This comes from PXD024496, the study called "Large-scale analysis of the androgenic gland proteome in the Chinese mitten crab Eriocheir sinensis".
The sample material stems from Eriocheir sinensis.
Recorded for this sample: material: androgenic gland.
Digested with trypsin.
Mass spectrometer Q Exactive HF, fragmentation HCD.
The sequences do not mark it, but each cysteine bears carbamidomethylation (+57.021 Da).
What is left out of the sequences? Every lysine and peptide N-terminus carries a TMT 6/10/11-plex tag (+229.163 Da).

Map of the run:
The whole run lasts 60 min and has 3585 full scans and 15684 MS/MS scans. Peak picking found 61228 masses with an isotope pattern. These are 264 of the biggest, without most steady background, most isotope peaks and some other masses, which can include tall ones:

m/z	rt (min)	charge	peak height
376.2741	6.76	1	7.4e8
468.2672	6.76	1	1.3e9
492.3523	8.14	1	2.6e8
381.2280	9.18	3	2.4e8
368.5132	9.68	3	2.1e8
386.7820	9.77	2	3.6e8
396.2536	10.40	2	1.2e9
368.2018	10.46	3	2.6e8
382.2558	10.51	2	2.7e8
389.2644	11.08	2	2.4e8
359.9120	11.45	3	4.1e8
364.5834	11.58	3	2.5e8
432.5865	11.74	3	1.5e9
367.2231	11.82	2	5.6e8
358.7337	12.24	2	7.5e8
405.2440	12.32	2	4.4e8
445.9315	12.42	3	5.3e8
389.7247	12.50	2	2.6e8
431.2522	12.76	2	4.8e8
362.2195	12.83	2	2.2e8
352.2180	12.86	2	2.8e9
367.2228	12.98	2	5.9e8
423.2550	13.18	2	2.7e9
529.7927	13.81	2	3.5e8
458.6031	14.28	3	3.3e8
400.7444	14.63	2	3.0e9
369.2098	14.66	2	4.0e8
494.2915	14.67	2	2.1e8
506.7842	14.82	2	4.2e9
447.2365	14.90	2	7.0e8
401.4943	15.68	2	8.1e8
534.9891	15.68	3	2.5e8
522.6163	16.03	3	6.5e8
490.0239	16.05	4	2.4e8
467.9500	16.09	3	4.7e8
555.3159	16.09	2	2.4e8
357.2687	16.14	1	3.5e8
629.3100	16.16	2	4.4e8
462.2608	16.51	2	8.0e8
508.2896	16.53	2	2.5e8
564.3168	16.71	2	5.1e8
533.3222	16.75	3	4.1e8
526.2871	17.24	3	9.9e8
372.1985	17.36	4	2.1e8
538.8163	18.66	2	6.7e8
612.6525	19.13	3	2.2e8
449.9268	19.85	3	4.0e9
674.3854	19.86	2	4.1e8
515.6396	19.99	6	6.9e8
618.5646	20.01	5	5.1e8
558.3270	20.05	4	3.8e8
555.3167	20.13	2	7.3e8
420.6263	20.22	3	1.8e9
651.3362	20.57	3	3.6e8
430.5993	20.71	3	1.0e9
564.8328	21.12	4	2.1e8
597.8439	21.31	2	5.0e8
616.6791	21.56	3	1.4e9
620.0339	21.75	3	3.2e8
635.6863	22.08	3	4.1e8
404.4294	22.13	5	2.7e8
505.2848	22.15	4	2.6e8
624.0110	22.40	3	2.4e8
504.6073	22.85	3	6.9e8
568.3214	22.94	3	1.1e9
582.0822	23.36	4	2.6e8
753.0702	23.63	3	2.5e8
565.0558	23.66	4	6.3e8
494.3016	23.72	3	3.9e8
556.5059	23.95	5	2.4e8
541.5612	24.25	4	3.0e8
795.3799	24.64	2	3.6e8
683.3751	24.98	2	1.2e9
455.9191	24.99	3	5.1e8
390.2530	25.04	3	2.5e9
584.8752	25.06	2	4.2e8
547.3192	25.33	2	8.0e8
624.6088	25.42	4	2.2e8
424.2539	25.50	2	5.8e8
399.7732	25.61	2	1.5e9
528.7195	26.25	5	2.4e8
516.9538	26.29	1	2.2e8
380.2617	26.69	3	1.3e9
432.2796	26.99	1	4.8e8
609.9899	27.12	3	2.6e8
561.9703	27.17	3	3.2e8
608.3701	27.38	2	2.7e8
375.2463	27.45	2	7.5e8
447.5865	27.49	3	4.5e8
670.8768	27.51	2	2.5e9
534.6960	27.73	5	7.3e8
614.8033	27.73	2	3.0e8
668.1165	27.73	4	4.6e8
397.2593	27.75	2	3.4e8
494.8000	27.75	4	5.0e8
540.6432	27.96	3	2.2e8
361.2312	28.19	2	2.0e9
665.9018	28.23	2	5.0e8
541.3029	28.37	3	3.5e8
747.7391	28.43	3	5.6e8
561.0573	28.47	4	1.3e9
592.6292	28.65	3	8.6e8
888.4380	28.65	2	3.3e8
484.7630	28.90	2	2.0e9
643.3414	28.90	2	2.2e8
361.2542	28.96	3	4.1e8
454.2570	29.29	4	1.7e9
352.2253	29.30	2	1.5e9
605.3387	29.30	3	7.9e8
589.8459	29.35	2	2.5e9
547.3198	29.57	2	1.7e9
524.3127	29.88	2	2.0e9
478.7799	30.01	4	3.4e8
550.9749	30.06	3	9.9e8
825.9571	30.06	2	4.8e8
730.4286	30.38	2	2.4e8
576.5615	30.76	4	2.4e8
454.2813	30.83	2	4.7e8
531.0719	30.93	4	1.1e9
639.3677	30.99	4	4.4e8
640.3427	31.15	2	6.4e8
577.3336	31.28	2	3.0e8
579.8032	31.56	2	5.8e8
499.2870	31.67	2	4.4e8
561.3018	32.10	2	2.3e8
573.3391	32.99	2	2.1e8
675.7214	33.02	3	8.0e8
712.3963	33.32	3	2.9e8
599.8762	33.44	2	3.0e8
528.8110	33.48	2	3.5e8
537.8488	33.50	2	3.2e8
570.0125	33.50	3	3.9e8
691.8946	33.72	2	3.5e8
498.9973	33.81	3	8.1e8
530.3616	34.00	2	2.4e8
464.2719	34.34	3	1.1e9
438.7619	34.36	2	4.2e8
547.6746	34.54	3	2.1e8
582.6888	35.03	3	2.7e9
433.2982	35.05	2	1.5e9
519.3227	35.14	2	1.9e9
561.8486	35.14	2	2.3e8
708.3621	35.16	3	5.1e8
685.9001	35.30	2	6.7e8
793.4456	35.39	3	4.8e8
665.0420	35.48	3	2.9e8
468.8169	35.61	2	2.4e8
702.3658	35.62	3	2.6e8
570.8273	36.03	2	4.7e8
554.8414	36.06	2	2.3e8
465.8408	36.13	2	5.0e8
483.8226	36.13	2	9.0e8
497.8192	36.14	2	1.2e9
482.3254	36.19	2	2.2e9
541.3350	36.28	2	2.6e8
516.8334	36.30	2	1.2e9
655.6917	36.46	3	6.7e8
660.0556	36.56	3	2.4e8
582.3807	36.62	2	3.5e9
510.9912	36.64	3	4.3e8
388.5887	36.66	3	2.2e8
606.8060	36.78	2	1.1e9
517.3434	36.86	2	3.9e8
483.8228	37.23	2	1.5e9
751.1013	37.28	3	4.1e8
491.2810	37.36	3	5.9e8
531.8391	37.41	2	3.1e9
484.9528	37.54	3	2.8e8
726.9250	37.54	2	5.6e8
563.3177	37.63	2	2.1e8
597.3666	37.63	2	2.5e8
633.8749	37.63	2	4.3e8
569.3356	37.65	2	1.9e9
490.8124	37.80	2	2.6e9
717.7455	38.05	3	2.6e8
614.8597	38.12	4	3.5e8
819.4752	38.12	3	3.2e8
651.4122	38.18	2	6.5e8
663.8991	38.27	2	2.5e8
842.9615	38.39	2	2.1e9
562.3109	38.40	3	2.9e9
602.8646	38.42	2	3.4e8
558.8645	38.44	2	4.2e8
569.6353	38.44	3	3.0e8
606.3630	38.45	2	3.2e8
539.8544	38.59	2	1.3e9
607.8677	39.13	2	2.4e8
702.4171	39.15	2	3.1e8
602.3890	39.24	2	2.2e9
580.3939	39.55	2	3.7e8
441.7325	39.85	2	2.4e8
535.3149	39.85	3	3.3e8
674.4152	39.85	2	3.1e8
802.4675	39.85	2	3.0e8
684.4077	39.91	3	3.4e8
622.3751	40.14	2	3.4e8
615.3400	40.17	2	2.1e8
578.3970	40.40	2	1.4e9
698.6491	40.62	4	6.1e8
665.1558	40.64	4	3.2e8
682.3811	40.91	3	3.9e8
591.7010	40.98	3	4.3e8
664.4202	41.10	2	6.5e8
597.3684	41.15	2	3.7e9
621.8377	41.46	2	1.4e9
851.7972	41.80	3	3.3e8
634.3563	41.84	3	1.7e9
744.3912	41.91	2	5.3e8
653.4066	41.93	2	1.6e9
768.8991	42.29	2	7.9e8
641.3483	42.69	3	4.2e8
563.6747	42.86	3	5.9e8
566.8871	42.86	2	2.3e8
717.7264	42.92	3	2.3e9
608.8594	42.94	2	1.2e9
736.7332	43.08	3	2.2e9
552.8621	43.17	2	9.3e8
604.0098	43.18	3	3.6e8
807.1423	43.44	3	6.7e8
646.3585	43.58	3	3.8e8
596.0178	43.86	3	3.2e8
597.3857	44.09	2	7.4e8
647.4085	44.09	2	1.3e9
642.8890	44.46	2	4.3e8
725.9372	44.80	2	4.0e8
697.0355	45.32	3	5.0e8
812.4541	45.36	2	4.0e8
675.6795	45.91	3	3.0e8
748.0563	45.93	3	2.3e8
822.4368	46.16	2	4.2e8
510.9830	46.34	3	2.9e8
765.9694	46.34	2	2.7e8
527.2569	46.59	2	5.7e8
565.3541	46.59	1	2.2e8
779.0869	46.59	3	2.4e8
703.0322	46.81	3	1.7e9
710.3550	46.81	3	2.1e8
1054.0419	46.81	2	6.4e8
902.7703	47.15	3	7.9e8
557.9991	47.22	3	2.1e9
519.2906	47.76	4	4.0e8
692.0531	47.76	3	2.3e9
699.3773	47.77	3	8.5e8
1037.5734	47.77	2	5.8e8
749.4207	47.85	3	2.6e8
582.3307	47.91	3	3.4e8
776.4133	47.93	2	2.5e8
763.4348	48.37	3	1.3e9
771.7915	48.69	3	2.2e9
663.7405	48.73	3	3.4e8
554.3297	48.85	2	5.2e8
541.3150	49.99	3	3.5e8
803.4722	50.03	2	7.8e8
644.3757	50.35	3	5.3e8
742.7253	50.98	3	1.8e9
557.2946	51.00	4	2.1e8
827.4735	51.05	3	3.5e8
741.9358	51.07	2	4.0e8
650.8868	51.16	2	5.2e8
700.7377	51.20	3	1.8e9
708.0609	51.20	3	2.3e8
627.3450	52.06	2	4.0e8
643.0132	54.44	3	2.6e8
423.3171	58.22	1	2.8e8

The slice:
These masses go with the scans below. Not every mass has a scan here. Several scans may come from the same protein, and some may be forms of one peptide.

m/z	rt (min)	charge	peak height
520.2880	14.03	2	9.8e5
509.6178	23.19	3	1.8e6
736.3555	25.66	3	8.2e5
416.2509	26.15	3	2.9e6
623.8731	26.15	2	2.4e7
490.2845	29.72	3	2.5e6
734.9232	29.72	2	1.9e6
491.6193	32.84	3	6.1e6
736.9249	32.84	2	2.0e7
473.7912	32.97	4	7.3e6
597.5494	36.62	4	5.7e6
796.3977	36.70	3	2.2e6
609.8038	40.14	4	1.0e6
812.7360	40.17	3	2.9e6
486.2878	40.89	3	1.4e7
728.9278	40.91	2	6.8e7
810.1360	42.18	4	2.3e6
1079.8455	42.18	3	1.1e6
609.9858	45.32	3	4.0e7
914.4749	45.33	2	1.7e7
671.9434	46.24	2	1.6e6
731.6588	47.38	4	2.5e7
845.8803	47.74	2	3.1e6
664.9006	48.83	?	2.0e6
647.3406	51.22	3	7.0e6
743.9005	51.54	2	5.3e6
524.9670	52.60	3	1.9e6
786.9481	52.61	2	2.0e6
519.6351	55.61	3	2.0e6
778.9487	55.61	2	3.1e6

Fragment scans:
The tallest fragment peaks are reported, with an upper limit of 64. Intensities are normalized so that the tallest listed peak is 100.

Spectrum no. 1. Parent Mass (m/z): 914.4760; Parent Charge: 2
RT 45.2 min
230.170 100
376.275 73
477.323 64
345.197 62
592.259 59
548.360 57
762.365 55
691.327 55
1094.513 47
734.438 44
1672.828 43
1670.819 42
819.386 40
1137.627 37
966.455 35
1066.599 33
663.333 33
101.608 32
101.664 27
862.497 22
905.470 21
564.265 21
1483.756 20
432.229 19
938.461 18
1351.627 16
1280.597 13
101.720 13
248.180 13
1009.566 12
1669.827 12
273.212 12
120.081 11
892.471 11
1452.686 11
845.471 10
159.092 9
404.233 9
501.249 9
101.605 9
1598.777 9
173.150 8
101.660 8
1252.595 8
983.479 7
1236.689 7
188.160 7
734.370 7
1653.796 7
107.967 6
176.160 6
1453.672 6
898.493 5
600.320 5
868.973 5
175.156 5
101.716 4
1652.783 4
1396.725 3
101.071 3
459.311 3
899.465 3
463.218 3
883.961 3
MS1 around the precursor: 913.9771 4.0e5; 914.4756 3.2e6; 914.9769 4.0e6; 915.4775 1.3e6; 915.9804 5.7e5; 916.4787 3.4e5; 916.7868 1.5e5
Peak assignments:
m/z 230.170: whole tag
m/z 376.275: y1+
m/z 477.323: y2+
m/z 345.197: b1+
m/z 592.259: b3+
m/z 548.360: y3+
m/z 762.365: b5+
m/z 691.327: b4+
m/z 1094.513: b8+
m/z 734.438: y4+
m/z 819.386: b6+
m/z 1137.627: y8+
m/z 966.455: b7+
m/z 663.333: a4+
m/z 862.497: y5+
m/z 905.470: precursor-H2O++
m/z 564.265: a3+
m/z 1483.756: y11+
m/z 432.229: b2+
m/z 938.461: a7+
m/z 1351.627: b10+
m/z 1280.597: b9+
m/z 1009.566: y6+
m/z 120.081: Imm-F
m/z 1452.686: b11+
m/z 845.471: y5-NH3+
m/z 159.092: Imm-W
m/z 404.233: a2+
m/z 1252.595: a9+
m/z 1236.689: y9+
m/z 734.370: a5+
m/z 1396.725: y10+
m/z 101.071: Imm-Q
m/z 459.311: y2-H2O+
Matches: {"DSCVAGFQWATK": 0.99}

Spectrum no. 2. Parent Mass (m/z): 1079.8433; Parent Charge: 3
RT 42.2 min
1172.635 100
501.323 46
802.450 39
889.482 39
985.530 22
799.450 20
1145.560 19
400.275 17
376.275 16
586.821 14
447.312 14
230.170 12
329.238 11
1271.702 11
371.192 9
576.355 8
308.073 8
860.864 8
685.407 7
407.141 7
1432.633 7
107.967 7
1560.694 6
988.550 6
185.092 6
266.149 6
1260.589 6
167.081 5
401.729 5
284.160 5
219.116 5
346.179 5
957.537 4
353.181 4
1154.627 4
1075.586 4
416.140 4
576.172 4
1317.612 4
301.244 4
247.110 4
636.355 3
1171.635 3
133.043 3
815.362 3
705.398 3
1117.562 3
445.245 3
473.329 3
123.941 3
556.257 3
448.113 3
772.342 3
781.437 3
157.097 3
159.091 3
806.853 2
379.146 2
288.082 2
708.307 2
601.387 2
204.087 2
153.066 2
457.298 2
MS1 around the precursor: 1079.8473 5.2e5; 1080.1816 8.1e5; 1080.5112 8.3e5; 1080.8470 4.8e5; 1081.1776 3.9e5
Peak assignments:
m/z 1172.635: y9+
m/z 501.323: b3+
m/z 802.450: y5+
m/z 889.482: y6+
m/z 985.530: b7+
m/z 799.450: b6+
m/z 1145.560: b8+
m/z 400.275: b2+
m/z 376.275: y1+
m/z 586.821: y9++
m/z 447.312: y2+
m/z 230.170: whole tag
m/z 329.238: b1+
m/z 1271.702: y10+
m/z 371.192: int(PSVS)
m/z 576.355: y3+
m/z 308.073: int(CM[Oxidation])
m/z 685.407: b5+
m/z 407.141: int(CM[Oxidation]V)
m/z 1432.633: b11+
m/z 1560.694: b12+
m/z 988.550: y7+
m/z 185.092: int(PS)
m/z 266.149: int(VPS-H2O)
m/z 1260.589: b9+
m/z 167.081: int(PS-H2O)
m/z 401.729: y5++
m/z 284.160: int(VPS)
m/z 219.116: int(M[Oxidation]V-CO)
m/z 346.179: int(M[Oxidation]VV)
m/z 957.537: a7+
m/z 1154.627: y9-H2O+
m/z 1075.586: y8+
m/z 416.140: int(N[Deamidated]GDQ)
m/z 1317.612: b10+
m/z 301.244: a1+
m/z 247.110: int(M[Oxidation]V)
m/z 636.355: y10++
m/z 133.043: Imm-C(cam)
m/z 705.398: y4+
m/z 1117.562: a8+
m/z 445.245: y6++
m/z 473.329: a3+
m/z 448.113: int(CN[Deamidated]GD)
m/z 781.437: b6-H2O+
m/z 157.097: int(PS-CO)
m/z 159.091: Imm-W
m/z 288.082: int(N[Deamidated]GD)
Matches: {"VATPSNWCN[Deamidated]GDQCM[Oxidation]VVPSVSPEEAK": 0.99}

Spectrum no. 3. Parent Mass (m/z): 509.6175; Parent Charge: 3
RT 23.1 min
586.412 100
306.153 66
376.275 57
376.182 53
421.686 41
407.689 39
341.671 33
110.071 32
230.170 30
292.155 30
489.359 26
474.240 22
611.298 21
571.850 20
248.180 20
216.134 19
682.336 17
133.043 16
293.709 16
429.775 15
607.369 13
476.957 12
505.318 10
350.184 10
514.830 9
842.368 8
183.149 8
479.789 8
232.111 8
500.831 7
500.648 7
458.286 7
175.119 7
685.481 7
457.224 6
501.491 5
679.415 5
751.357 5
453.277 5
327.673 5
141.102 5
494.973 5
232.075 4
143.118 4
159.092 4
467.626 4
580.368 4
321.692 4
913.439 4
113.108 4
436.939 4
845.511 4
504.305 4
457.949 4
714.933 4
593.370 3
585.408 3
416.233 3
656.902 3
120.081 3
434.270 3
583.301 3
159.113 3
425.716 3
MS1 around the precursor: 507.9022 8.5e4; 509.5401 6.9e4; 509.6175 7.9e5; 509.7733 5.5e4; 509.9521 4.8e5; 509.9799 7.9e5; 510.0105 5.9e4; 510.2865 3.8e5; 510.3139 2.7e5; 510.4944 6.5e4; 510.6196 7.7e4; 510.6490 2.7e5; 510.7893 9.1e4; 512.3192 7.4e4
Peak assignments:
m/z 586.412: y3+
m/z 306.153: b3++
m/z 376.275: y1+
m/z 421.686: b5++
m/z 341.671: b4++
m/z 110.071: Imm-H
m/z 230.170: whole tag
m/z 489.359: y2+
m/z 474.240: b2+
m/z 611.298: b3+
m/z 682.336: b4+
m/z 133.043: Imm-C(cam)
m/z 293.709: y3++
m/z 842.368: b5+
m/z 685.481: y4+
m/z 232.075: int(AC)
m/z 845.511: y5+
m/z 583.301: a3+
Matches: {"EDHACVPLK": 0.99}

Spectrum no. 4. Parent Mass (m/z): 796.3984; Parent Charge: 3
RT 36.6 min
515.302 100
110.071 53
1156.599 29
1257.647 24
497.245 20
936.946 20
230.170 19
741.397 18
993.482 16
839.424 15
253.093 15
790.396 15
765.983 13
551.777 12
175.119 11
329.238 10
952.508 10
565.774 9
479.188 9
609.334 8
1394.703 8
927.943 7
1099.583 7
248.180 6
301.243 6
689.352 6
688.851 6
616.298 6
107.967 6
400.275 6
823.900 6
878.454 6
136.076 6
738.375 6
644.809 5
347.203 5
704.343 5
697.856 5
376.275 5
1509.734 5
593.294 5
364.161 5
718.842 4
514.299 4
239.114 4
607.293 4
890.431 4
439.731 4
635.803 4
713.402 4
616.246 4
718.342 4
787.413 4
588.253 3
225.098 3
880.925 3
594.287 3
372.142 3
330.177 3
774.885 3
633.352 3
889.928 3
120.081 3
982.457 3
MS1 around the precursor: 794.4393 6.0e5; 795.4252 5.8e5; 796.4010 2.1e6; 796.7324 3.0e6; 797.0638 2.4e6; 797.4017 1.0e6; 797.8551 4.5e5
Peak assignments:
m/z 515.302: b3+
m/z 110.071: Imm-H
m/z 1156.599: y10+
m/z 1257.647: y11+
m/z 497.245: b7++
m/z 936.946: y16++
m/z 230.170: whole tag
m/z 741.397: b5+
m/z 993.482: b7+
m/z 839.424: y7+
m/z 253.093: int(HD)
m/z 790.396: precursor-H2O+++
m/z 175.119: y1+
m/z 329.238: b1+
m/z 952.508: y8+
m/z 565.774: b8++
m/z 479.188: int(DPEH)
m/z 609.334: y5+
m/z 1394.703: y12+
m/z 927.943: y16-H2O++
m/z 1099.583: y9+
m/z 301.243: a1+
m/z 689.352: y12-H2O++ isotope
m/z 688.851: y12-H2O++
m/z 616.298: b9++
m/z 400.275: b2+
m/z 823.900: y14++
m/z 878.454: b6+
m/z 136.076: Imm-Y
m/z 738.375: y6+
m/z 644.809: b10++
m/z 347.203: y3+
m/z 697.856: y12++
m/z 1509.734: y13+
m/z 364.161: int(PEH)
m/z 718.842: b11++ isotope
m/z 239.114: int(HT)
m/z 607.293: b9-H2O++
m/z 890.431: b14++ isotope
m/z 439.731: b6++
m/z 635.803: b10-H2O++
m/z 713.402: a5+
m/z 616.246: int(PEHDH)
m/z 718.342: b11++
m/z 225.098: int(HD-CO)
m/z 880.925: b14-H2O++
m/z 330.177: y3-NH3+
m/z 774.885: b12++
m/z 889.928: b14++
m/z 120.081: Imm-F
Matches: {"VADPEHDHTGFLTEYVATR": 0.99}

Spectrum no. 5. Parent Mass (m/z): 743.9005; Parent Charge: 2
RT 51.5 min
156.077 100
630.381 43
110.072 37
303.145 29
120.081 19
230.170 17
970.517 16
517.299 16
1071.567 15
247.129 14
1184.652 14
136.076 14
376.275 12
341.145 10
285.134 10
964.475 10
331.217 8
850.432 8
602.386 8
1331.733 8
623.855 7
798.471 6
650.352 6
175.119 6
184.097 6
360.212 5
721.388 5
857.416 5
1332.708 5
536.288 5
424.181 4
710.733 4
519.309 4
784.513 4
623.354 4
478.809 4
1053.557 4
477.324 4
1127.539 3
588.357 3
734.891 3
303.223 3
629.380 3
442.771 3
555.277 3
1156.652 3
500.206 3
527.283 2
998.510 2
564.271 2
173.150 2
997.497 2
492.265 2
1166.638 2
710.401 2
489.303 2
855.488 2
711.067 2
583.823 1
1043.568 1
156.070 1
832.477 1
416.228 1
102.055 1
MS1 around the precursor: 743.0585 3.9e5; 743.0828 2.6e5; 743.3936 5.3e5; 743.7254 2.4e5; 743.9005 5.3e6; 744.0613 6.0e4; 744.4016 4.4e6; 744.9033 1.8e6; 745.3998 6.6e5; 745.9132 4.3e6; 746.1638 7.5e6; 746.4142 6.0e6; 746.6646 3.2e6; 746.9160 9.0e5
Peak assignments:
m/z 156.077: y1+
m/z 630.381: b3+
m/z 110.072: Imm-H
m/z 303.145: y2+
m/z 120.081: Imm-F
m/z 230.170: whole tag
m/z 970.517: b7+
m/z 517.299: b2+
m/z 1071.567: b8+
m/z 1184.652: b9+
m/z 341.145: int(PAGD)
m/z 285.134: y2-H2O+
m/z 331.217: b1+
m/z 602.386: a3+
m/z 798.471: b5+
m/z 857.416: y8+
m/z 1053.557: b8-H2O+
m/z 734.891: precursor-H2O++
m/z 303.223: a1+
m/z 555.277: int(PAGDTL)
m/z 1156.652: a9+
m/z 1166.638: b9-H2O+
m/z 489.303: a2+
m/z 855.488: b6+
m/z 1043.568: a8+
m/z 416.228: y3+
Matches: {"TWLPAGDTLFH": 0.99}

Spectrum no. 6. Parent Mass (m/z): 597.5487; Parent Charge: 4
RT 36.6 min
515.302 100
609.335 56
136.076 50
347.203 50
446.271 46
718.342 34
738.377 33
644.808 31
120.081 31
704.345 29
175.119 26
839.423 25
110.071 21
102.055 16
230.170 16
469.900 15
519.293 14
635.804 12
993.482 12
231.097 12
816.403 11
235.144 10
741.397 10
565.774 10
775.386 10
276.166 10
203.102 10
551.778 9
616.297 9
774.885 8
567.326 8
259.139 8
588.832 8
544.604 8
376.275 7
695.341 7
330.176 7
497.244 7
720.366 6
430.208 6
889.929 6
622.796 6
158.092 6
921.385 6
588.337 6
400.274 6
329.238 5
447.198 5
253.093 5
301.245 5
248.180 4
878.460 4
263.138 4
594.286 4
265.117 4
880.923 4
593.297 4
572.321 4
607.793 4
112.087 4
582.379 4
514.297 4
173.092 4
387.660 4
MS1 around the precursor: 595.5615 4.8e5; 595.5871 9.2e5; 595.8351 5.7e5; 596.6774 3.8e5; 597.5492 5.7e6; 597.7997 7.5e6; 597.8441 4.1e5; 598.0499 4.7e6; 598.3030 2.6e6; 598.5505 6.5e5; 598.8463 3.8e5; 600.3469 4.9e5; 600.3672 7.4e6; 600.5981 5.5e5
The same neutral mass as scan 4, in a different charge state and at about the same time. Shared peaks include that scan's b11++, b12++, b14++, y1+, y3+, y5+, y6+ and y7+.
Peak assignments:
m/z 515.302: b3+
m/z 609.335: y5+
m/z 136.076: Imm-Y
m/z 347.203: y3+
m/z 446.271: y4+
m/z 718.342: b11++
m/z 738.377: y6+
m/z 644.808: b10++
m/z 120.081: Imm-F
m/z 175.119: y1+
m/z 839.423: y7+
m/z 110.071: Imm-H
m/z 102.055: Imm-E
m/z 230.170: whole tag
m/z 635.804: b10-H2O++
m/z 993.482: b7+
m/z 231.097: int(TE)
m/z 816.403: b13-H2O++
m/z 235.144: int(YV-CO)
m/z 741.397: b5+
m/z 565.774: b8++
m/z 775.386: b12++ isotope
m/z 276.166: y2+
m/z 203.102: int(TE-CO)
m/z 616.297: b9++
m/z 774.885: b12++
m/z 259.139: y2-NH3+
m/z 330.176: y3-NH3+
m/z 497.244: b7++
m/z 720.366: y6-H2O+
m/z 430.208: b10+++
m/z 889.929: b14++
m/z 158.092: y1-NH3+
m/z 400.274: b2+
m/z 329.238: b1+
m/z 253.093: int(HD)
m/z 301.245: a1+
m/z 878.460: b6+
m/z 263.138: int(YV)
m/z 880.923: b14-H2O++
m/z 593.297: precursor-NH3++++
m/z 112.087: Imm-R-NH3
m/z 173.092: int(AT)
Matches: {"VADPEHDHTGFLTEYVATR": 0.99}

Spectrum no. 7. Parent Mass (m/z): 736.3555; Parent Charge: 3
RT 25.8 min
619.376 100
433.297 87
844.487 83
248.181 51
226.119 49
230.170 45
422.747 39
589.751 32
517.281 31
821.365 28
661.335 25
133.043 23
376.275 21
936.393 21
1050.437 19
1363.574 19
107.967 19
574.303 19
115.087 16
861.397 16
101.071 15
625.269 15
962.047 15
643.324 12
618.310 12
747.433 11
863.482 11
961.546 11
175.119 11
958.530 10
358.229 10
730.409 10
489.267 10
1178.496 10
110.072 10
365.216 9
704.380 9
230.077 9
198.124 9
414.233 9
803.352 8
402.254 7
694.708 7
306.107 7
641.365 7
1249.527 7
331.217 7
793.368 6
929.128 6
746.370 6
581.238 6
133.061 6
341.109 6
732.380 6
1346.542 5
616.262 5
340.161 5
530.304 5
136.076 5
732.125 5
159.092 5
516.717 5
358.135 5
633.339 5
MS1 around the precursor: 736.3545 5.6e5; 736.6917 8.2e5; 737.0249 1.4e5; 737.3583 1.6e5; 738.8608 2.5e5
Peak assignments:
m/z 619.376: y3+
m/z 433.297: y2+
m/z 844.487: y5+
m/z 226.119: int(PQ)
m/z 230.170: whole tag
m/z 422.747: y5++
m/z 517.281: b3+
m/z 821.365: b6+
m/z 661.335: b5+
m/z 133.043: Imm-C(cam)
m/z 376.275: y1+
m/z 936.393: b7+
m/z 1050.437: b8+
m/z 1363.574: b11+
m/z 574.303: b4+
m/z 101.071: Imm-Q
m/z 643.324: b5-H2O+
m/z 747.433: y4+
m/z 958.530: y6+
m/z 730.409: y4-NH3+
m/z 1178.496: b9+
m/z 230.077: int(N[Deamidated]N)
m/z 198.124: int(PQ-CO)
m/z 414.233: y5-NH3++
m/z 803.352: b6-H2O+
m/z 402.254: b2+
m/z 1249.527: b10+
m/z 331.217: b1+
m/z 793.368: a6+
m/z 1346.542: b11-NH3+
m/z 340.161: int(NPQ)
m/z 159.092: Imm-W
m/z 358.135: int(N[Deamidated]NQ)
m/z 633.339: a5+
Matches: {"TADGSCN[Deamidated]NQANPQWGK": 0.95}

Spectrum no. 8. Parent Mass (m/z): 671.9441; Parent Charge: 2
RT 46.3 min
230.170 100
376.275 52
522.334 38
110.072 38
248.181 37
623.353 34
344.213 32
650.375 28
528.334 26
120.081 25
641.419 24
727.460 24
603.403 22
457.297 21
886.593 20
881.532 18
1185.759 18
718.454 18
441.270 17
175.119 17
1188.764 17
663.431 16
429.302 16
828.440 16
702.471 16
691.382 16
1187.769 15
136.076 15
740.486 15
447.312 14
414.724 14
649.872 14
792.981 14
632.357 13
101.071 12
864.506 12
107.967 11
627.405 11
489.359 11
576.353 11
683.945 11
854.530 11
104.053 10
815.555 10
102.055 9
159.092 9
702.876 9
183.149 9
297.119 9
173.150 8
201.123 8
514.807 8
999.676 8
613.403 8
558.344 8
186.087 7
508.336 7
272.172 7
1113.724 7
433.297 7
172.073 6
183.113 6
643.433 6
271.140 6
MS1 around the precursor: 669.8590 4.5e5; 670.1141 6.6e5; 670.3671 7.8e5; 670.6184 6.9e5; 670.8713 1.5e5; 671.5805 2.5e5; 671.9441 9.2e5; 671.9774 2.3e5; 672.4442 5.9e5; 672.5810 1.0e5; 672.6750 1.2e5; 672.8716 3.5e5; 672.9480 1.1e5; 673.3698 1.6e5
Peak assignments:
m/z 230.170: whole tag
m/z 376.275: y1+
m/z 603.403: y3+
m/z 457.297: b2+
m/z 886.593: y6+
m/z 663.431: precursor-NH3++
m/z 429.302: a2+
m/z 740.486: b5+
m/z 627.405: b4+
m/z 489.359: y2+
m/z 854.530: b6+
Matches: {"LNIGLNLK": 0.80, "NLIGLNLK": 0.15}
These differ by one swap of neighbours.

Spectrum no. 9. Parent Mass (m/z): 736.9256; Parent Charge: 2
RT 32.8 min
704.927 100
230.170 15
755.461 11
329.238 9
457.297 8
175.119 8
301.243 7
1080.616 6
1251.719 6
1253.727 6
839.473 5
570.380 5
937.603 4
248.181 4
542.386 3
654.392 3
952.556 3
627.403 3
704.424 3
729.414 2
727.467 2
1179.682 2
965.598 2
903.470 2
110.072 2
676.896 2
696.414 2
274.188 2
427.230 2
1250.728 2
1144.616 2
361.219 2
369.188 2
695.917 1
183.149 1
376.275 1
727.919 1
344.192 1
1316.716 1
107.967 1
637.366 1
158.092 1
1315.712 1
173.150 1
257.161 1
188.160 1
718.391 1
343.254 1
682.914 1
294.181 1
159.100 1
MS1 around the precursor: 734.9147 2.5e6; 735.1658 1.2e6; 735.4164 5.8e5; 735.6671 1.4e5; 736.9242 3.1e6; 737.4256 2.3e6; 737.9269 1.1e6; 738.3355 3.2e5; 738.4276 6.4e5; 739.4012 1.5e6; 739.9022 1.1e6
Peak assignments:
m/z 704.927: precursor-CH4SO++
m/z 230.170: whole tag
m/z 755.461: b5+
m/z 329.238: b1+
m/z 457.297: b2+
m/z 175.119: y1+
m/z 301.243: a1+
m/z 1080.616: y10-CH4SO+
m/z 839.473: y8-CH4SO+
m/z 570.380: b3+
m/z 937.603: a7+
m/z 542.386: a3+
m/z 654.392: y6-CH4SO+
m/z 952.556: y9-CH4SO+
m/z 627.403: b4+
m/z 727.467: a5+
m/z 965.598: b7+
m/z 903.470: y8+
m/z 274.188: y2+
m/z 427.230: int(QIGQ)
m/z 1144.616: y10+
m/z 361.219: y3+
m/z 727.919: precursor-H2O++
m/z 344.192: y3-NH3+
m/z 158.092: y1-NH3+
m/z 257.161: y2-NH3+
m/z 718.391: y6+
Matches: {"VQIGQPIM[Oxidation]SVR": 0.99}

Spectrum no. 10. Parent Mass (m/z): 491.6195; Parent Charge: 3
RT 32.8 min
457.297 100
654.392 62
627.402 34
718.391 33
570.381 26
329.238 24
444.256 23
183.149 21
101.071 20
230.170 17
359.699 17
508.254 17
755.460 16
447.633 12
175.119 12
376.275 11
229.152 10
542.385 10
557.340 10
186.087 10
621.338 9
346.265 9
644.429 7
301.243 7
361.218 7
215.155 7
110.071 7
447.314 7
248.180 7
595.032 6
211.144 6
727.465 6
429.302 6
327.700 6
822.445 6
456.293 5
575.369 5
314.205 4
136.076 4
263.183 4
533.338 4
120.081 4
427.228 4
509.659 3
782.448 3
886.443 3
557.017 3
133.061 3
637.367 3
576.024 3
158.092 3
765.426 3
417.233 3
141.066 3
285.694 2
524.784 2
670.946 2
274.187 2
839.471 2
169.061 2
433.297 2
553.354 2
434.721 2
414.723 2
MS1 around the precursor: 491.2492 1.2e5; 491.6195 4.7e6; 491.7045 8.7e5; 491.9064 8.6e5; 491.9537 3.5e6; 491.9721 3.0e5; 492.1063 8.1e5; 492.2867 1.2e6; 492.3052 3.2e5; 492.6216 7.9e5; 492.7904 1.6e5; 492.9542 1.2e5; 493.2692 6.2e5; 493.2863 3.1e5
Same neutral mass as scan 9, in a different charge state and at about the same time. Shared peaks include scan 9's b2+, b3+, b4+, b5+, y1+, y2+, y3+ and y6+.
Peak assignments:
m/z 457.297: b2+
m/z 654.392: y6-CH4SO+
m/z 627.402: b4+
m/z 718.391: y6+
m/z 570.381: b3+
m/z 329.238: b1+
m/z 444.256: y4-CH4SO+
m/z 183.149: int(PI-CO)
m/z 101.071: Imm-Q
m/z 230.170: whole tag
m/z 359.699: y6++
m/z 508.254: y4+
m/z 755.460: b5+
m/z 175.119: y1+
m/z 542.385: a3+
m/z 557.340: y5-CH4SO+
m/z 186.087: int(GQ)
m/z 621.338: y5+
m/z 301.243: a1+
m/z 361.218: y3+
m/z 211.144: int(PI)
m/z 727.465: a5+
m/z 429.302: a2+
m/z 327.700: y6-CH4SO++
m/z 427.228: int(QIGQ)
m/z 782.448: y7-CH4SO+
m/z 886.443: y8-NH3+
m/z 158.092: y1-NH3+
m/z 274.187: y2+
m/z 839.471: y8-CH4SO+
m/z 553.354: b3-NH3+
m/z 414.723: y7-H2O++
Matches: {"VQIGQPIM[Oxidation]SVR": 0.99}

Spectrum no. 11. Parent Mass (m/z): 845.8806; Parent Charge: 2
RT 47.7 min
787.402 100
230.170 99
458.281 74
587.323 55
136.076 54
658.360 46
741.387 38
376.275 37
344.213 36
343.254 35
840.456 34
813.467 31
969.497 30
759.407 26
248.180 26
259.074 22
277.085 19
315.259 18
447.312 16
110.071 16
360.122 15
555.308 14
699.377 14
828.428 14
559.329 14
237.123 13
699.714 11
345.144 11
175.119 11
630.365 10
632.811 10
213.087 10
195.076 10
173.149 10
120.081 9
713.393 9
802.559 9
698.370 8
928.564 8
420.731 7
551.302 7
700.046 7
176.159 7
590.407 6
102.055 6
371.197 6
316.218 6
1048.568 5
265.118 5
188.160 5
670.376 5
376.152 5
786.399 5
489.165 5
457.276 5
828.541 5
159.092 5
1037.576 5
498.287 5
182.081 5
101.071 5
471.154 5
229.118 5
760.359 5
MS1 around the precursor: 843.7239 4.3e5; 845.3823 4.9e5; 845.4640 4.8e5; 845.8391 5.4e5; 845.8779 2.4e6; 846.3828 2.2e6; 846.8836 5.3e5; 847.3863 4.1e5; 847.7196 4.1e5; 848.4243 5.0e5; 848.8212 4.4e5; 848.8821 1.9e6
Peak assignments:
m/z 230.170: whole tag
m/z 136.076: Imm-Y
m/z 741.387: b5+
m/z 344.213: b1+
m/z 840.456: b6+
m/z 969.497: b7+
m/z 555.308: b4+
m/z 345.144: y2+
m/z 713.393: a5+
m/z 102.055: Imm-E
m/z 316.218: a1+
m/z 376.152: int(VEM[Oxidation])
m/z 159.092: Imm-W
m/z 498.287: b3+
m/z 182.081: y1+
Matches: {"NPGGWVEM[Oxidation]ETYY": 0.99}

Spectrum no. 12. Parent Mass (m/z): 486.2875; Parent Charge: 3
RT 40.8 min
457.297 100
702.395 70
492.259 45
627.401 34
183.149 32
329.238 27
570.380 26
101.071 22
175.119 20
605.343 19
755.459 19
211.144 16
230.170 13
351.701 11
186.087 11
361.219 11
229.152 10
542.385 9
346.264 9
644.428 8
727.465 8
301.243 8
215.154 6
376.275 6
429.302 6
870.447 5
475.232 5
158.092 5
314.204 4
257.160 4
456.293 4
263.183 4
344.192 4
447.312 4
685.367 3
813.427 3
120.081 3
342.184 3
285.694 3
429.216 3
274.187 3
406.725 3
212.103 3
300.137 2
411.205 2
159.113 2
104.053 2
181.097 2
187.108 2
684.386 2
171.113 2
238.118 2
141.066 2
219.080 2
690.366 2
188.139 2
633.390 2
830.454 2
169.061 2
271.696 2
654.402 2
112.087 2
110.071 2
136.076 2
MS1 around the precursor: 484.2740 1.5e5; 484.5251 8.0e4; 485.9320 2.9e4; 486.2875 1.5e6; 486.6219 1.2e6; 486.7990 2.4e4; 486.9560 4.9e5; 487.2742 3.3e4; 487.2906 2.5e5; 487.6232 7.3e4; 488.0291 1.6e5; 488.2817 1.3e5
Relative to scan 9, this peptide measures about 16.00 Da lighter. Recurring here: that scan's b1+, b2+, b3+, b4+, b5+, y1+, y2+ and y3+. Shifted by that mass: that scan's y6+ to 702.395.
Peak assignments:
m/z 457.297: b2+
m/z 702.395: y6+
m/z 492.259: y4+
m/z 627.401: b4+
m/z 183.149: int(PI-CO)
m/z 329.238: b1+
m/z 570.380: b3+
m/z 101.071: Imm-Q
m/z 175.119: y1+
m/z 605.343: y5+
m/z 755.459: b5+
m/z 211.144: int(PI)
m/z 230.170: whole tag
m/z 351.701: y6++
m/z 186.087: int(GQ)
m/z 361.219: y3+
m/z 542.385: a3+
m/z 727.465: a5+
m/z 301.243: a1+
m/z 429.302: a2+
m/z 870.447: y8-NH3+
m/z 475.232: y4-NH3+
m/z 158.092: y1-NH3+
m/z 257.160: y2-NH3+
m/z 344.192: y3-NH3+
m/z 685.367: y6-NH3+
m/z 813.427: y7-NH3+
m/z 342.184: int(PIM)
m/z 429.216: int(PIMS)
m/z 274.187: y2+
m/z 406.725: y7-H2O++
m/z 159.113: int(SV-CO)
m/z 104.053: Imm-M
m/z 187.108: int(SV)
m/z 684.386: y6-H2O+
m/z 171.113: int(IG)
m/z 238.118: y4-NH3++
m/z 219.080: int(MS)
m/z 830.454: y7+
m/z 112.087: Imm-R-NH3
Matches: {"VQIGQPIMSVR": 0.99}

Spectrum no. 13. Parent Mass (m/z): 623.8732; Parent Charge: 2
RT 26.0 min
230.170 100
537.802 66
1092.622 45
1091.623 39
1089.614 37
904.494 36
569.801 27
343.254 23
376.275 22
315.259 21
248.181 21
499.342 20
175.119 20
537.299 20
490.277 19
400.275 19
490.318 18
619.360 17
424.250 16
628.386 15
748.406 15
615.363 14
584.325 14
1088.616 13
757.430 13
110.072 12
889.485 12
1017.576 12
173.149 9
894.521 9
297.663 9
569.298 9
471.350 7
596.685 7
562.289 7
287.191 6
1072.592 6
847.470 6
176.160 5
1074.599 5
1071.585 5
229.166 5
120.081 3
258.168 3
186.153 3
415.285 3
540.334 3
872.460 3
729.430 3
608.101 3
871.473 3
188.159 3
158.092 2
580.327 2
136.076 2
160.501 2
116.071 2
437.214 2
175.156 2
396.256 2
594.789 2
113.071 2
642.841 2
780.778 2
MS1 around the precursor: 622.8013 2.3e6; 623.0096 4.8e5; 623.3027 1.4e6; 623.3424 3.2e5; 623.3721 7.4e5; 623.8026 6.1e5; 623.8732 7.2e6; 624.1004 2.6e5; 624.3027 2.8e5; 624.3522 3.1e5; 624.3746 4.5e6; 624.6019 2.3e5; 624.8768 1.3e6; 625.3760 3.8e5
Peak assignments:
m/z 230.170: whole tag
m/z 904.494: y6+
m/z 343.254: b1+
m/z 376.275: y1+
m/z 315.259: a1+
m/z 499.342: b3+
m/z 400.275: b2+
m/z 490.318: y2+
m/z 619.360: y3+
m/z 628.386: b4+
m/z 748.406: y4+
m/z 615.363: precursor-NH3++
m/z 757.430: b5+
m/z 471.350: a3+
m/z 847.470: y5+
m/z 729.430: a5+
m/z 871.473: b6+
Matches: {"LGVEENK": 0.98}

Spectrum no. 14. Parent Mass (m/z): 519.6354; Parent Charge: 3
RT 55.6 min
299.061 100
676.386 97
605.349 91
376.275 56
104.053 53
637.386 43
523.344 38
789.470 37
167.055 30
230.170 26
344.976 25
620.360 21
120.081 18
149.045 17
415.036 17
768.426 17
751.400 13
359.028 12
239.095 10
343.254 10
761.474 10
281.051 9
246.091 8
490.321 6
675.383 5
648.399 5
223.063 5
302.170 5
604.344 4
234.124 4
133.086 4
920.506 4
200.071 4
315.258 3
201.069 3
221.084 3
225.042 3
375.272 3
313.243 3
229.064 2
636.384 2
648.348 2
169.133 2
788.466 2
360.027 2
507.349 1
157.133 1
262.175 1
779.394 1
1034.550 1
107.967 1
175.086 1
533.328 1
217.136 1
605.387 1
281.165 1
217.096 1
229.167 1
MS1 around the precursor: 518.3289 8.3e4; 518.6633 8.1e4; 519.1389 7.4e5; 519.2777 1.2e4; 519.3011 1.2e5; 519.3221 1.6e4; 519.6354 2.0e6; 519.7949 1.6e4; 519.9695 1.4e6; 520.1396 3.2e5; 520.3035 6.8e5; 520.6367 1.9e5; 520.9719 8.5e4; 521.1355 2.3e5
Peak assignments:
m/z 676.386: b4+
m/z 605.349: b3+
m/z 376.275: y1+
m/z 104.053: Imm-M
m/z 637.386: y3+
m/z 523.344: y2+
m/z 789.470: b5+
m/z 230.170: whole tag
m/z 620.360: y3-NH3+
m/z 120.081: Imm-F
m/z 768.426: y4+
m/z 751.400: y4-NH3+
m/z 343.254: b1+
m/z 761.474: a5+
m/z 246.091: int(MN)
m/z 490.321: b2+
m/z 920.506: b6+
m/z 315.258: a1+
m/z 262.175: y2++
m/z 1034.550: b7+
Matches: {"LFDAIMNFK": 0.99}

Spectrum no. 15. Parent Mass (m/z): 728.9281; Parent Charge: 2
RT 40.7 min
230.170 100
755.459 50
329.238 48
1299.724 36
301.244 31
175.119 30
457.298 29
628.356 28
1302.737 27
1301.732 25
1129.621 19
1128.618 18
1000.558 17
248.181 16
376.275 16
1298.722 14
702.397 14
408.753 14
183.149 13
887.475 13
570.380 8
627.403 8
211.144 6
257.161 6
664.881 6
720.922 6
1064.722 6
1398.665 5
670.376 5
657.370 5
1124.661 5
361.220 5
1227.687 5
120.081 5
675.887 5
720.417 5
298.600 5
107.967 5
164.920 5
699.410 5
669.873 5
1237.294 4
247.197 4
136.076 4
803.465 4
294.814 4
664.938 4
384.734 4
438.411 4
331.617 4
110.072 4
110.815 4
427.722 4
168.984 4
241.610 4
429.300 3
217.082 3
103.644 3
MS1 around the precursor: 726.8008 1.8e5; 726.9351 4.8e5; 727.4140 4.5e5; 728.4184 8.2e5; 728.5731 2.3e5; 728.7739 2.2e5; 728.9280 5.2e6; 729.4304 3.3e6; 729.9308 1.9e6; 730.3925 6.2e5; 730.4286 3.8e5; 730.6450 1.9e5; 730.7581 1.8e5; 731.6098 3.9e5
Same neutral mass as scan 12, at another charge and at about the same time. Shared peaks include that scan's b1+, b2+, b3+, b4+, b5+, y1+, y3+ and y6+.
Peak assignments:
m/z 230.170: whole tag
m/z 755.459: b5+
m/z 329.238: b1+
m/z 301.244: a1+
m/z 175.119: y1+
m/z 457.298: b2+
m/z 1129.621: y10+ isotope
m/z 1128.618: y10+
m/z 1000.558: y9+
m/z 702.397: y6+
m/z 887.475: y8+
m/z 570.380: b3+
m/z 627.403: b4+
m/z 257.161: y2-NH3+
m/z 720.922: precursor-NH3++ isotope
m/z 361.220: y3+
m/z 720.417: precursor-NH3++
m/z 429.300: a2+
Matches: {"VQIGQPIMSVR": 0.99}

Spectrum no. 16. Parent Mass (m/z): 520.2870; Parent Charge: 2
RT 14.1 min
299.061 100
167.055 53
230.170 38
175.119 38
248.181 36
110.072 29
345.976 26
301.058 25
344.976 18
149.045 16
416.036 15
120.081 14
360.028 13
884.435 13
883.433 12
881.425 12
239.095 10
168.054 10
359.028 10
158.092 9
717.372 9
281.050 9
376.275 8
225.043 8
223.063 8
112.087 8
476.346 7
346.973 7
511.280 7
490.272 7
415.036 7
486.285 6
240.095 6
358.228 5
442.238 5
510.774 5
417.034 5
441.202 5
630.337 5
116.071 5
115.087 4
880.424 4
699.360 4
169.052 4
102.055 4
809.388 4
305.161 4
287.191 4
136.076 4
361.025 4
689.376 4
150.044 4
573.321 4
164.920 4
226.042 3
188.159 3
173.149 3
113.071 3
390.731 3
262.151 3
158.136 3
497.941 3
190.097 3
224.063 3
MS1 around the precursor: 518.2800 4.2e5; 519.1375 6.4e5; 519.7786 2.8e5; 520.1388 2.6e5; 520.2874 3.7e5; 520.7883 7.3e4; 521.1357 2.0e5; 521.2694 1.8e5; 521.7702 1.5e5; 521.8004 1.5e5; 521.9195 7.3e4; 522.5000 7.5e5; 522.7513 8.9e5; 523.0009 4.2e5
Peak assignments:
m/z 230.170: whole tag
m/z 175.119: y1+
m/z 120.081: Imm-F
m/z 158.092: y1-NH3+
m/z 717.372: b7+
m/z 112.087: Imm-R-NH3
m/z 511.280: precursor-H2O++ isotope
m/z 486.285: b4+
m/z 358.228: b2+
m/z 510.774: precursor-H2O++
m/z 630.337: b6+
m/z 699.360: b7-H2O+
m/z 305.161: y2-NH3+
m/z 287.191: b1+
m/z 689.376: a7+
m/z 573.321: b5+
Matches: {"GAGASGSFR with an M+1 precursor": 0.90}

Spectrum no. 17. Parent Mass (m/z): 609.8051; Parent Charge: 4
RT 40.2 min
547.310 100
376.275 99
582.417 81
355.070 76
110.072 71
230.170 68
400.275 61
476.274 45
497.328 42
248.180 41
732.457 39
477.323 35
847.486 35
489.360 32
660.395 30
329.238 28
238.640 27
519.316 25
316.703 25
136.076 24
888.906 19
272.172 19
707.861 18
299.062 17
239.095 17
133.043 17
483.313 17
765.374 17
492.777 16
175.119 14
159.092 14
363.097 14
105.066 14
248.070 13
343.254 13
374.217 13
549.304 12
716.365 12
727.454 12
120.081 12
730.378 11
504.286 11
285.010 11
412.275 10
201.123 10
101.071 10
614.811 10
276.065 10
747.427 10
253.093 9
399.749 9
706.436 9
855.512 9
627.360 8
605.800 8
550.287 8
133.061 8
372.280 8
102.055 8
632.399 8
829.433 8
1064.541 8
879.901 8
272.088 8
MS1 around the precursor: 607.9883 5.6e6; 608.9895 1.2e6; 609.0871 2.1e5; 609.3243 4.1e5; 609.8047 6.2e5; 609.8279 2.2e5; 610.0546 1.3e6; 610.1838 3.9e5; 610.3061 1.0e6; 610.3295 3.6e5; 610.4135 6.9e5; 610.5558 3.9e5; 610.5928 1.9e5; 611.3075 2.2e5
Peak assignments:
m/z 547.310: b3+
m/z 376.275: y1+
m/z 110.072: Imm-H
m/z 230.170: whole tag
m/z 476.274: b2+
m/z 732.457: y4+
m/z 847.486: y5+
m/z 489.360: y2+
m/z 660.395: b4+
m/z 329.238: b1+
m/z 519.316: a3+
m/z 888.906: y13++
m/z 707.861: y10++
m/z 133.043: Imm-C(cam)
m/z 483.313: b3-CH4SO+
m/z 765.374: y11++
m/z 492.777: y6++
m/z 159.092: Imm-W
m/z 363.097: int(SCD)
m/z 248.070: int(SC)
m/z 412.275: b2-CH4SO+
m/z 201.123: int(IS)
m/z 614.811: y8++
m/z 276.065: int(CD)
m/z 747.427: b5+
m/z 253.093: int(DH)
m/z 605.800: y8-H2O++
m/z 550.287: y7++
m/z 102.055: Imm-E
m/z 632.399: a4+
m/z 879.901: y13-H2O++
Matches: {"VM[Oxidation]AISCDSVEDHN[Deamidated]GWIK": 0.99}

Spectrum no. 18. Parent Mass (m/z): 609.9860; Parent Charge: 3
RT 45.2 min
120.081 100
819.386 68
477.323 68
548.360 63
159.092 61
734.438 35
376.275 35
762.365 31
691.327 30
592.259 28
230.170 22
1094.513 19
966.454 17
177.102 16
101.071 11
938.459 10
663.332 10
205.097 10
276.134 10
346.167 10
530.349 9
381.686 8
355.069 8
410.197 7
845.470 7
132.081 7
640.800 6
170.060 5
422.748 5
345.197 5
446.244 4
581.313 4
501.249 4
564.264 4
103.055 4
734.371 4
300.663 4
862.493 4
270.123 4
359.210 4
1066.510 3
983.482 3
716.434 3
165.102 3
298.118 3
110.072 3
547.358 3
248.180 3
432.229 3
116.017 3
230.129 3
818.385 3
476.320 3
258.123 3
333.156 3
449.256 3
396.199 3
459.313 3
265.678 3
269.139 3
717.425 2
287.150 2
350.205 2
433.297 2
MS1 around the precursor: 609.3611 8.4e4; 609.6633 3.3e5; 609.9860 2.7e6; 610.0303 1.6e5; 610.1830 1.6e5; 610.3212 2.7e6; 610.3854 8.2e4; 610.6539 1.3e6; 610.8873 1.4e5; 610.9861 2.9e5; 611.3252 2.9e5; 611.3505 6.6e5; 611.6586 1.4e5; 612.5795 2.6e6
Same neutral mass as scan 1, in a different charge state and at about the same time. Shared peaks include that scan's b6+, b7+, b8+, y1+, y2+, y3+, y4+ and y5+.
Peak assignments:
m/z 120.081: Imm-F
m/z 819.386: b6+
m/z 477.323: y2+
m/z 548.360: y3+
m/z 159.092: Imm-W
m/z 734.438: y4+
m/z 376.275: y1+
m/z 762.365: b5+
m/z 691.327: b4+
m/z 592.259: b3+
m/z 230.170: whole tag
m/z 1094.513: b8+
m/z 966.454: b7+
m/z 177.102: int(GF-CO)
m/z 101.071: Imm-Q
m/z 938.459: a7+
m/z 663.332: a4+
m/z 205.097: int(GF)
m/z 276.134: int(FQ)
m/z 530.349: y3-H2O+
m/z 845.470: y5-NH3+
m/z 422.748: y5-H2O++
m/z 345.197: b1+
m/z 564.264: a3+
m/z 734.371: a5+
m/z 862.493: y5+
m/z 359.210: y4-NH3++
m/z 1066.510: a8+
m/z 716.434: y4-H2O+
m/z 432.229: b2+
m/z 230.129: int(WA-CO)
m/z 258.123: int(WA)
m/z 333.156: int(GFQ)
m/z 459.313: y2-H2O+
m/z 265.678: y3-H2O++
Matches: {"DSCVAGFQWATK": 0.99}

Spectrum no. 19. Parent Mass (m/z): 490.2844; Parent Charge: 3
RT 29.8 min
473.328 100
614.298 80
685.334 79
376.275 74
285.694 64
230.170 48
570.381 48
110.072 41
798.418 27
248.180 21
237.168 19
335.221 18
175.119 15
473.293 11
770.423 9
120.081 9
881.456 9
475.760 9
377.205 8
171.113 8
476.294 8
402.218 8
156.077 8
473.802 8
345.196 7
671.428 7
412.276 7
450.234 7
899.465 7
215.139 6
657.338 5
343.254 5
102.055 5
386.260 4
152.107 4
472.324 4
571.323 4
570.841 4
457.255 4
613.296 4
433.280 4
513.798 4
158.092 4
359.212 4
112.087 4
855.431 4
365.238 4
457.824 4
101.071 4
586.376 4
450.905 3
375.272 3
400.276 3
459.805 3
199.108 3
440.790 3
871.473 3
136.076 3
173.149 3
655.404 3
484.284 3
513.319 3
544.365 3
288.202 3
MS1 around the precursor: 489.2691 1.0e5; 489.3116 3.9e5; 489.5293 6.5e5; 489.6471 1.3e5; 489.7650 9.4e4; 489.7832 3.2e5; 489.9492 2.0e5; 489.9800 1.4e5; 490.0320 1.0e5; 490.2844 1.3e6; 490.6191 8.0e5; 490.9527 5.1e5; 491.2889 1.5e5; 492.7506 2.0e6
Peak assignments:
m/z 473.328: y2+
m/z 614.298: b4+
m/z 685.334: b5+
m/z 376.275: y1+
m/z 285.694: y3++
m/z 230.170: whole tag
m/z 570.381: y3+
m/z 798.418: b6+
m/z 237.168: y2++
m/z 770.423: a6+
m/z 881.456: b7-H2O+
m/z 171.113: int(TP-CO)
m/z 402.218: b2+
m/z 345.196: b1+
m/z 671.428: y4+
m/z 899.465: b7+
m/z 215.139: int(LT)
m/z 657.338: a5+
m/z 199.108: int(TP)
m/z 871.473: a7+
m/z 484.284: precursor-H2O+++
Matches: {"DGPN[Deamidated]ALTPPK": 0.98}

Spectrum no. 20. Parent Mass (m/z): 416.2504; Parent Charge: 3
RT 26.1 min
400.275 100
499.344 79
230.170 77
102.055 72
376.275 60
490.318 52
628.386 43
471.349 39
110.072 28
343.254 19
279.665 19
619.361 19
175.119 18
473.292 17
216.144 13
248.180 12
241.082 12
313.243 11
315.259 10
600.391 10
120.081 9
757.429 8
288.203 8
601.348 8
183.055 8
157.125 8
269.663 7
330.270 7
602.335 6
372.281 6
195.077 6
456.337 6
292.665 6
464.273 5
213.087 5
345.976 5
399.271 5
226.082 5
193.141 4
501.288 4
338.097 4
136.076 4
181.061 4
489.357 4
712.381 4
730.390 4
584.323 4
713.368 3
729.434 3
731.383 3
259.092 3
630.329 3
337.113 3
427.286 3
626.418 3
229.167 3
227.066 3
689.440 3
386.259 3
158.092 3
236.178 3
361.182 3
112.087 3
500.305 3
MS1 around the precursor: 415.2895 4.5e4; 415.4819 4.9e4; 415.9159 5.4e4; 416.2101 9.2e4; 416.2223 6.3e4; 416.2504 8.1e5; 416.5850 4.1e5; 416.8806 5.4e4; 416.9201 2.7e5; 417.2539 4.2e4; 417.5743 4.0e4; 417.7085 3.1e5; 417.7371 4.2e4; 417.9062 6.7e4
The same neutral mass as scan 13, at another charge and at about the same time. Shared peaks include scan 13's b1+, b2+, b3+, b4+, b5+, y1+, y2+ and y3+.
Peak assignments:
m/z 400.275: b2+
m/z 499.344: b3+
m/z 230.170: whole tag
m/z 102.055: Imm-E
m/z 376.275: y1+
m/z 490.318: y2+
m/z 628.386: b4+
m/z 471.349: a3+
m/z 343.254: b1+
m/z 619.361: y3+
m/z 473.292: y2-NH3+
m/z 241.082: int(EE-H2O)
m/z 315.259: a1+
m/z 600.391: a4+
m/z 757.429: b5+
m/z 601.348: y3-H2O+
m/z 602.335: y3-NH3+
m/z 372.281: a2+
m/z 730.390: y4-H2O+
m/z 729.434: a5+
m/z 731.383: y4-NH3+
m/z 259.092: int(EE)
Matches: {"LGVEENK": 0.99}

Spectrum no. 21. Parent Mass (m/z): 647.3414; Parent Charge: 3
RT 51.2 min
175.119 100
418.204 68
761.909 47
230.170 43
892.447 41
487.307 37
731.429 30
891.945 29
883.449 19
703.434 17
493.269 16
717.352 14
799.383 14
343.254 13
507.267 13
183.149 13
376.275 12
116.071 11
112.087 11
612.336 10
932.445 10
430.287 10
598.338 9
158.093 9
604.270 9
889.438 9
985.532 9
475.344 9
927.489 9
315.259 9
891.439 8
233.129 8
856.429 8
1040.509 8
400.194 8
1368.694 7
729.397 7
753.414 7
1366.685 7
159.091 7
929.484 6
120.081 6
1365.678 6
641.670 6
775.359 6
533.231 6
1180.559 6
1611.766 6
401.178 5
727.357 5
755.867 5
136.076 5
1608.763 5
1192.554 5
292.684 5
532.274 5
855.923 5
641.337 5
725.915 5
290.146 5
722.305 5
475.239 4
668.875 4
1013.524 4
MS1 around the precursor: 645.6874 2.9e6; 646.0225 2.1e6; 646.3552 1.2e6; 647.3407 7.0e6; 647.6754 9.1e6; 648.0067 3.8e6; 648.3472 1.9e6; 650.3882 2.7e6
Peak assignments: none made
Matches: not identified

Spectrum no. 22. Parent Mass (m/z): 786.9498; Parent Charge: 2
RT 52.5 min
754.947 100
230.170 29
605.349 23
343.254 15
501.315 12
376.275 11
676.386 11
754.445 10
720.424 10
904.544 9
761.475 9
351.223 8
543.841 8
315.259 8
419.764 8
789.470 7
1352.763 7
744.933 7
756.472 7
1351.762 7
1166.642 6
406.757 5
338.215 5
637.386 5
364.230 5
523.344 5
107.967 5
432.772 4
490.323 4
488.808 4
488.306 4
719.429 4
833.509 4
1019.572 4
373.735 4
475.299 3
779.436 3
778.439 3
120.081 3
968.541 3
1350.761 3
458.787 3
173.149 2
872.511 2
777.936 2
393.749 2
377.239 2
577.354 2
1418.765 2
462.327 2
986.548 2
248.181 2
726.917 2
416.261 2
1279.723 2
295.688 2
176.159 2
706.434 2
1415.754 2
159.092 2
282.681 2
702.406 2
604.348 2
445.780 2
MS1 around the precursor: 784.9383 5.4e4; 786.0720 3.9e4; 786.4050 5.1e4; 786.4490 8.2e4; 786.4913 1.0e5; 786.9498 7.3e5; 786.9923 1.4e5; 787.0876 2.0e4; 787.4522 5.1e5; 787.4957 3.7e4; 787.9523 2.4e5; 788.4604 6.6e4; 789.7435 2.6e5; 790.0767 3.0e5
Compared with scan 14, the neutral mass is about 16.00 Da heavier. Recurring here: scan 14's b1+, b2+, b3+, b4+, b5+, y1+, y2+ and y3+.
Peak assignments:
m/z 754.947: precursor-CH4SO++
m/z 230.170: whole tag
m/z 605.349: b3+
m/z 343.254: b1+
m/z 376.275: y1+
m/z 676.386: b4+
m/z 720.424: y4-CH4SO+
m/z 904.544: y6-CH4SO+
m/z 761.475: a5+
m/z 315.259: a1+
m/z 789.470: b5+
m/z 1166.642: y8-CH4SO+
m/z 637.386: y3+
m/z 523.344: y2+
m/z 490.323: b2+
m/z 833.509: y5-CH4SO+
m/z 1019.572: y7-CH4SO+
m/z 778.439: precursor-NH3++
m/z 120.081: Imm-F
m/z 968.541: y6+
m/z 872.511: b6-CH4SO+
m/z 777.936: precursor-H2O++
m/z 577.354: a3+
m/z 462.327: a2+
m/z 986.548: b7-CH4SO+
Matches: {"LFDAIM[Oxidation]NFK": 0.90}

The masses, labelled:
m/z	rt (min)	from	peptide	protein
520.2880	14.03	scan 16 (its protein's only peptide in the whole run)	GAGASGSFR with an M+1 precursor	Histone H1 (A0A0K0Q063) (rests on one peptide)
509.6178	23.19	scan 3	EDHACVPLK	EF2
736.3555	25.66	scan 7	TADGSCN[Deamidated]NQANPQWGK	Peroxinectin (J9PD11)
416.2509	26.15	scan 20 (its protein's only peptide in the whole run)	LGVEENK	MIF (rests on one peptide)
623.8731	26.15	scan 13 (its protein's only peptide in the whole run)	LGVEENK	MIF (rests on one peptide)
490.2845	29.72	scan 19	DGPN[Deamidated]ALTPPK	Sodium/potassium-transporting ATPase subunit alpha (R4VGQ9)
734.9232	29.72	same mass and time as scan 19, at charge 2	DGPN[Deamidated]ALTPPK	Sodium/potassium-transporting ATPase subunit alpha (R4VGQ9)
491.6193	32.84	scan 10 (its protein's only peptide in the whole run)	VQIGQPIM[Oxidation]SVR	Large ribosomal subunit protein uL16 (A0A2D1N4Z9) (rests on one peptide)
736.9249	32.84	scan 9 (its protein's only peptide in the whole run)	VQIGQPIM[Oxidation]SVR	Large ribosomal subunit protein uL16 (A0A2D1N4Z9) (rests on one peptide)
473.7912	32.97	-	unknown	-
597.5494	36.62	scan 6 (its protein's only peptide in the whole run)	VADPEHDHTGFLTEYVATR	Mitogen-activated protein kinase (J9PCW7) (rests on one peptide)
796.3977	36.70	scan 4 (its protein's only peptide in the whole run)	VADPEHDHTGFLTEYVATR	Mitogen-activated protein kinase (J9PCW7) (rests on one peptide)
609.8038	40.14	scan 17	VM[Oxidation]AISCDSVEDHN[Deamidated]GWIK	PRX6
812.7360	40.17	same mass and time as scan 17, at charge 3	VM[Oxidation]AISCDSVEDHN[Deamidated]GWIK	PRX6
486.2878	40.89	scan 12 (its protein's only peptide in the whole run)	VQIGQPIMSVR	Large ribosomal subunit protein uL16 (A0A2D1N4Z9) (rests on one peptide)
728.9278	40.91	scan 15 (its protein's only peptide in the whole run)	VQIGQPIMSVR	Large ribosomal subunit protein uL16 (A0A2D1N4Z9) (rests on one peptide)
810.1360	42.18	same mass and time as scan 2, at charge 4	VATPSNWCN[Deamidated]GDQCM[Oxidation]VVPSVSPEEAK	PRX6
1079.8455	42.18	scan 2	VATPSNWCN[Deamidated]GDQCM[Oxidation]VVPSVSPEEAK	PRX6
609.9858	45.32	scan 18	DSCVAGFQWATK	EF2
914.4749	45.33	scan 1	DSCVAGFQWATK	EF2
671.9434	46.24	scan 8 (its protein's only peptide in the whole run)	LNIGLNLK (uncertain)	Xrn1, if the peptide is right (rests on one peptide)
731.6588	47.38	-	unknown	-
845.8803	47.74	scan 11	NPGGWVEM[Oxidation]ETYY	Sodium/potassium-transporting ATPase subunit alpha (R4VGQ9)
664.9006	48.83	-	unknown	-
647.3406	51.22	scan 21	unknown	-
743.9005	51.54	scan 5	TWLPAGDTLFH	EF2
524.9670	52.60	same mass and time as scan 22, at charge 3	LFDAIM[Oxidation]NFK	EF2
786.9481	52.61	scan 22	LFDAIM[Oxidation]NFK	EF2
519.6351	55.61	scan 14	LFDAIMNFK	EF2
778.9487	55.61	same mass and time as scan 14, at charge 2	LFDAIMNFK	EF2

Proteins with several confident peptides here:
- Scans 1, 3, 5, 14, 18 and 22: 4 peptides of Elongation factor 2 (EF2, I0CF14, Eriocheir sinensis). These scans cover residues 286-294, 328-338, 549-557 and 663-674 of its 846 residues.
- Scans 2 and 17: 2 peptides of 1-Cys peroxiredoxin (PRX6, C5H3W2, Eriocheir sinensis). These scans cover residues 65-81 and 170-194 of its 219 residues.
- Scans 11 and 19: 2 peptides of Sodium/potassium-transporting ATPase subunit alpha (R4VGQ9, Eriocheir sinensis). These scans cover residues 89-98 and 1026-1037 of its 1037 residues.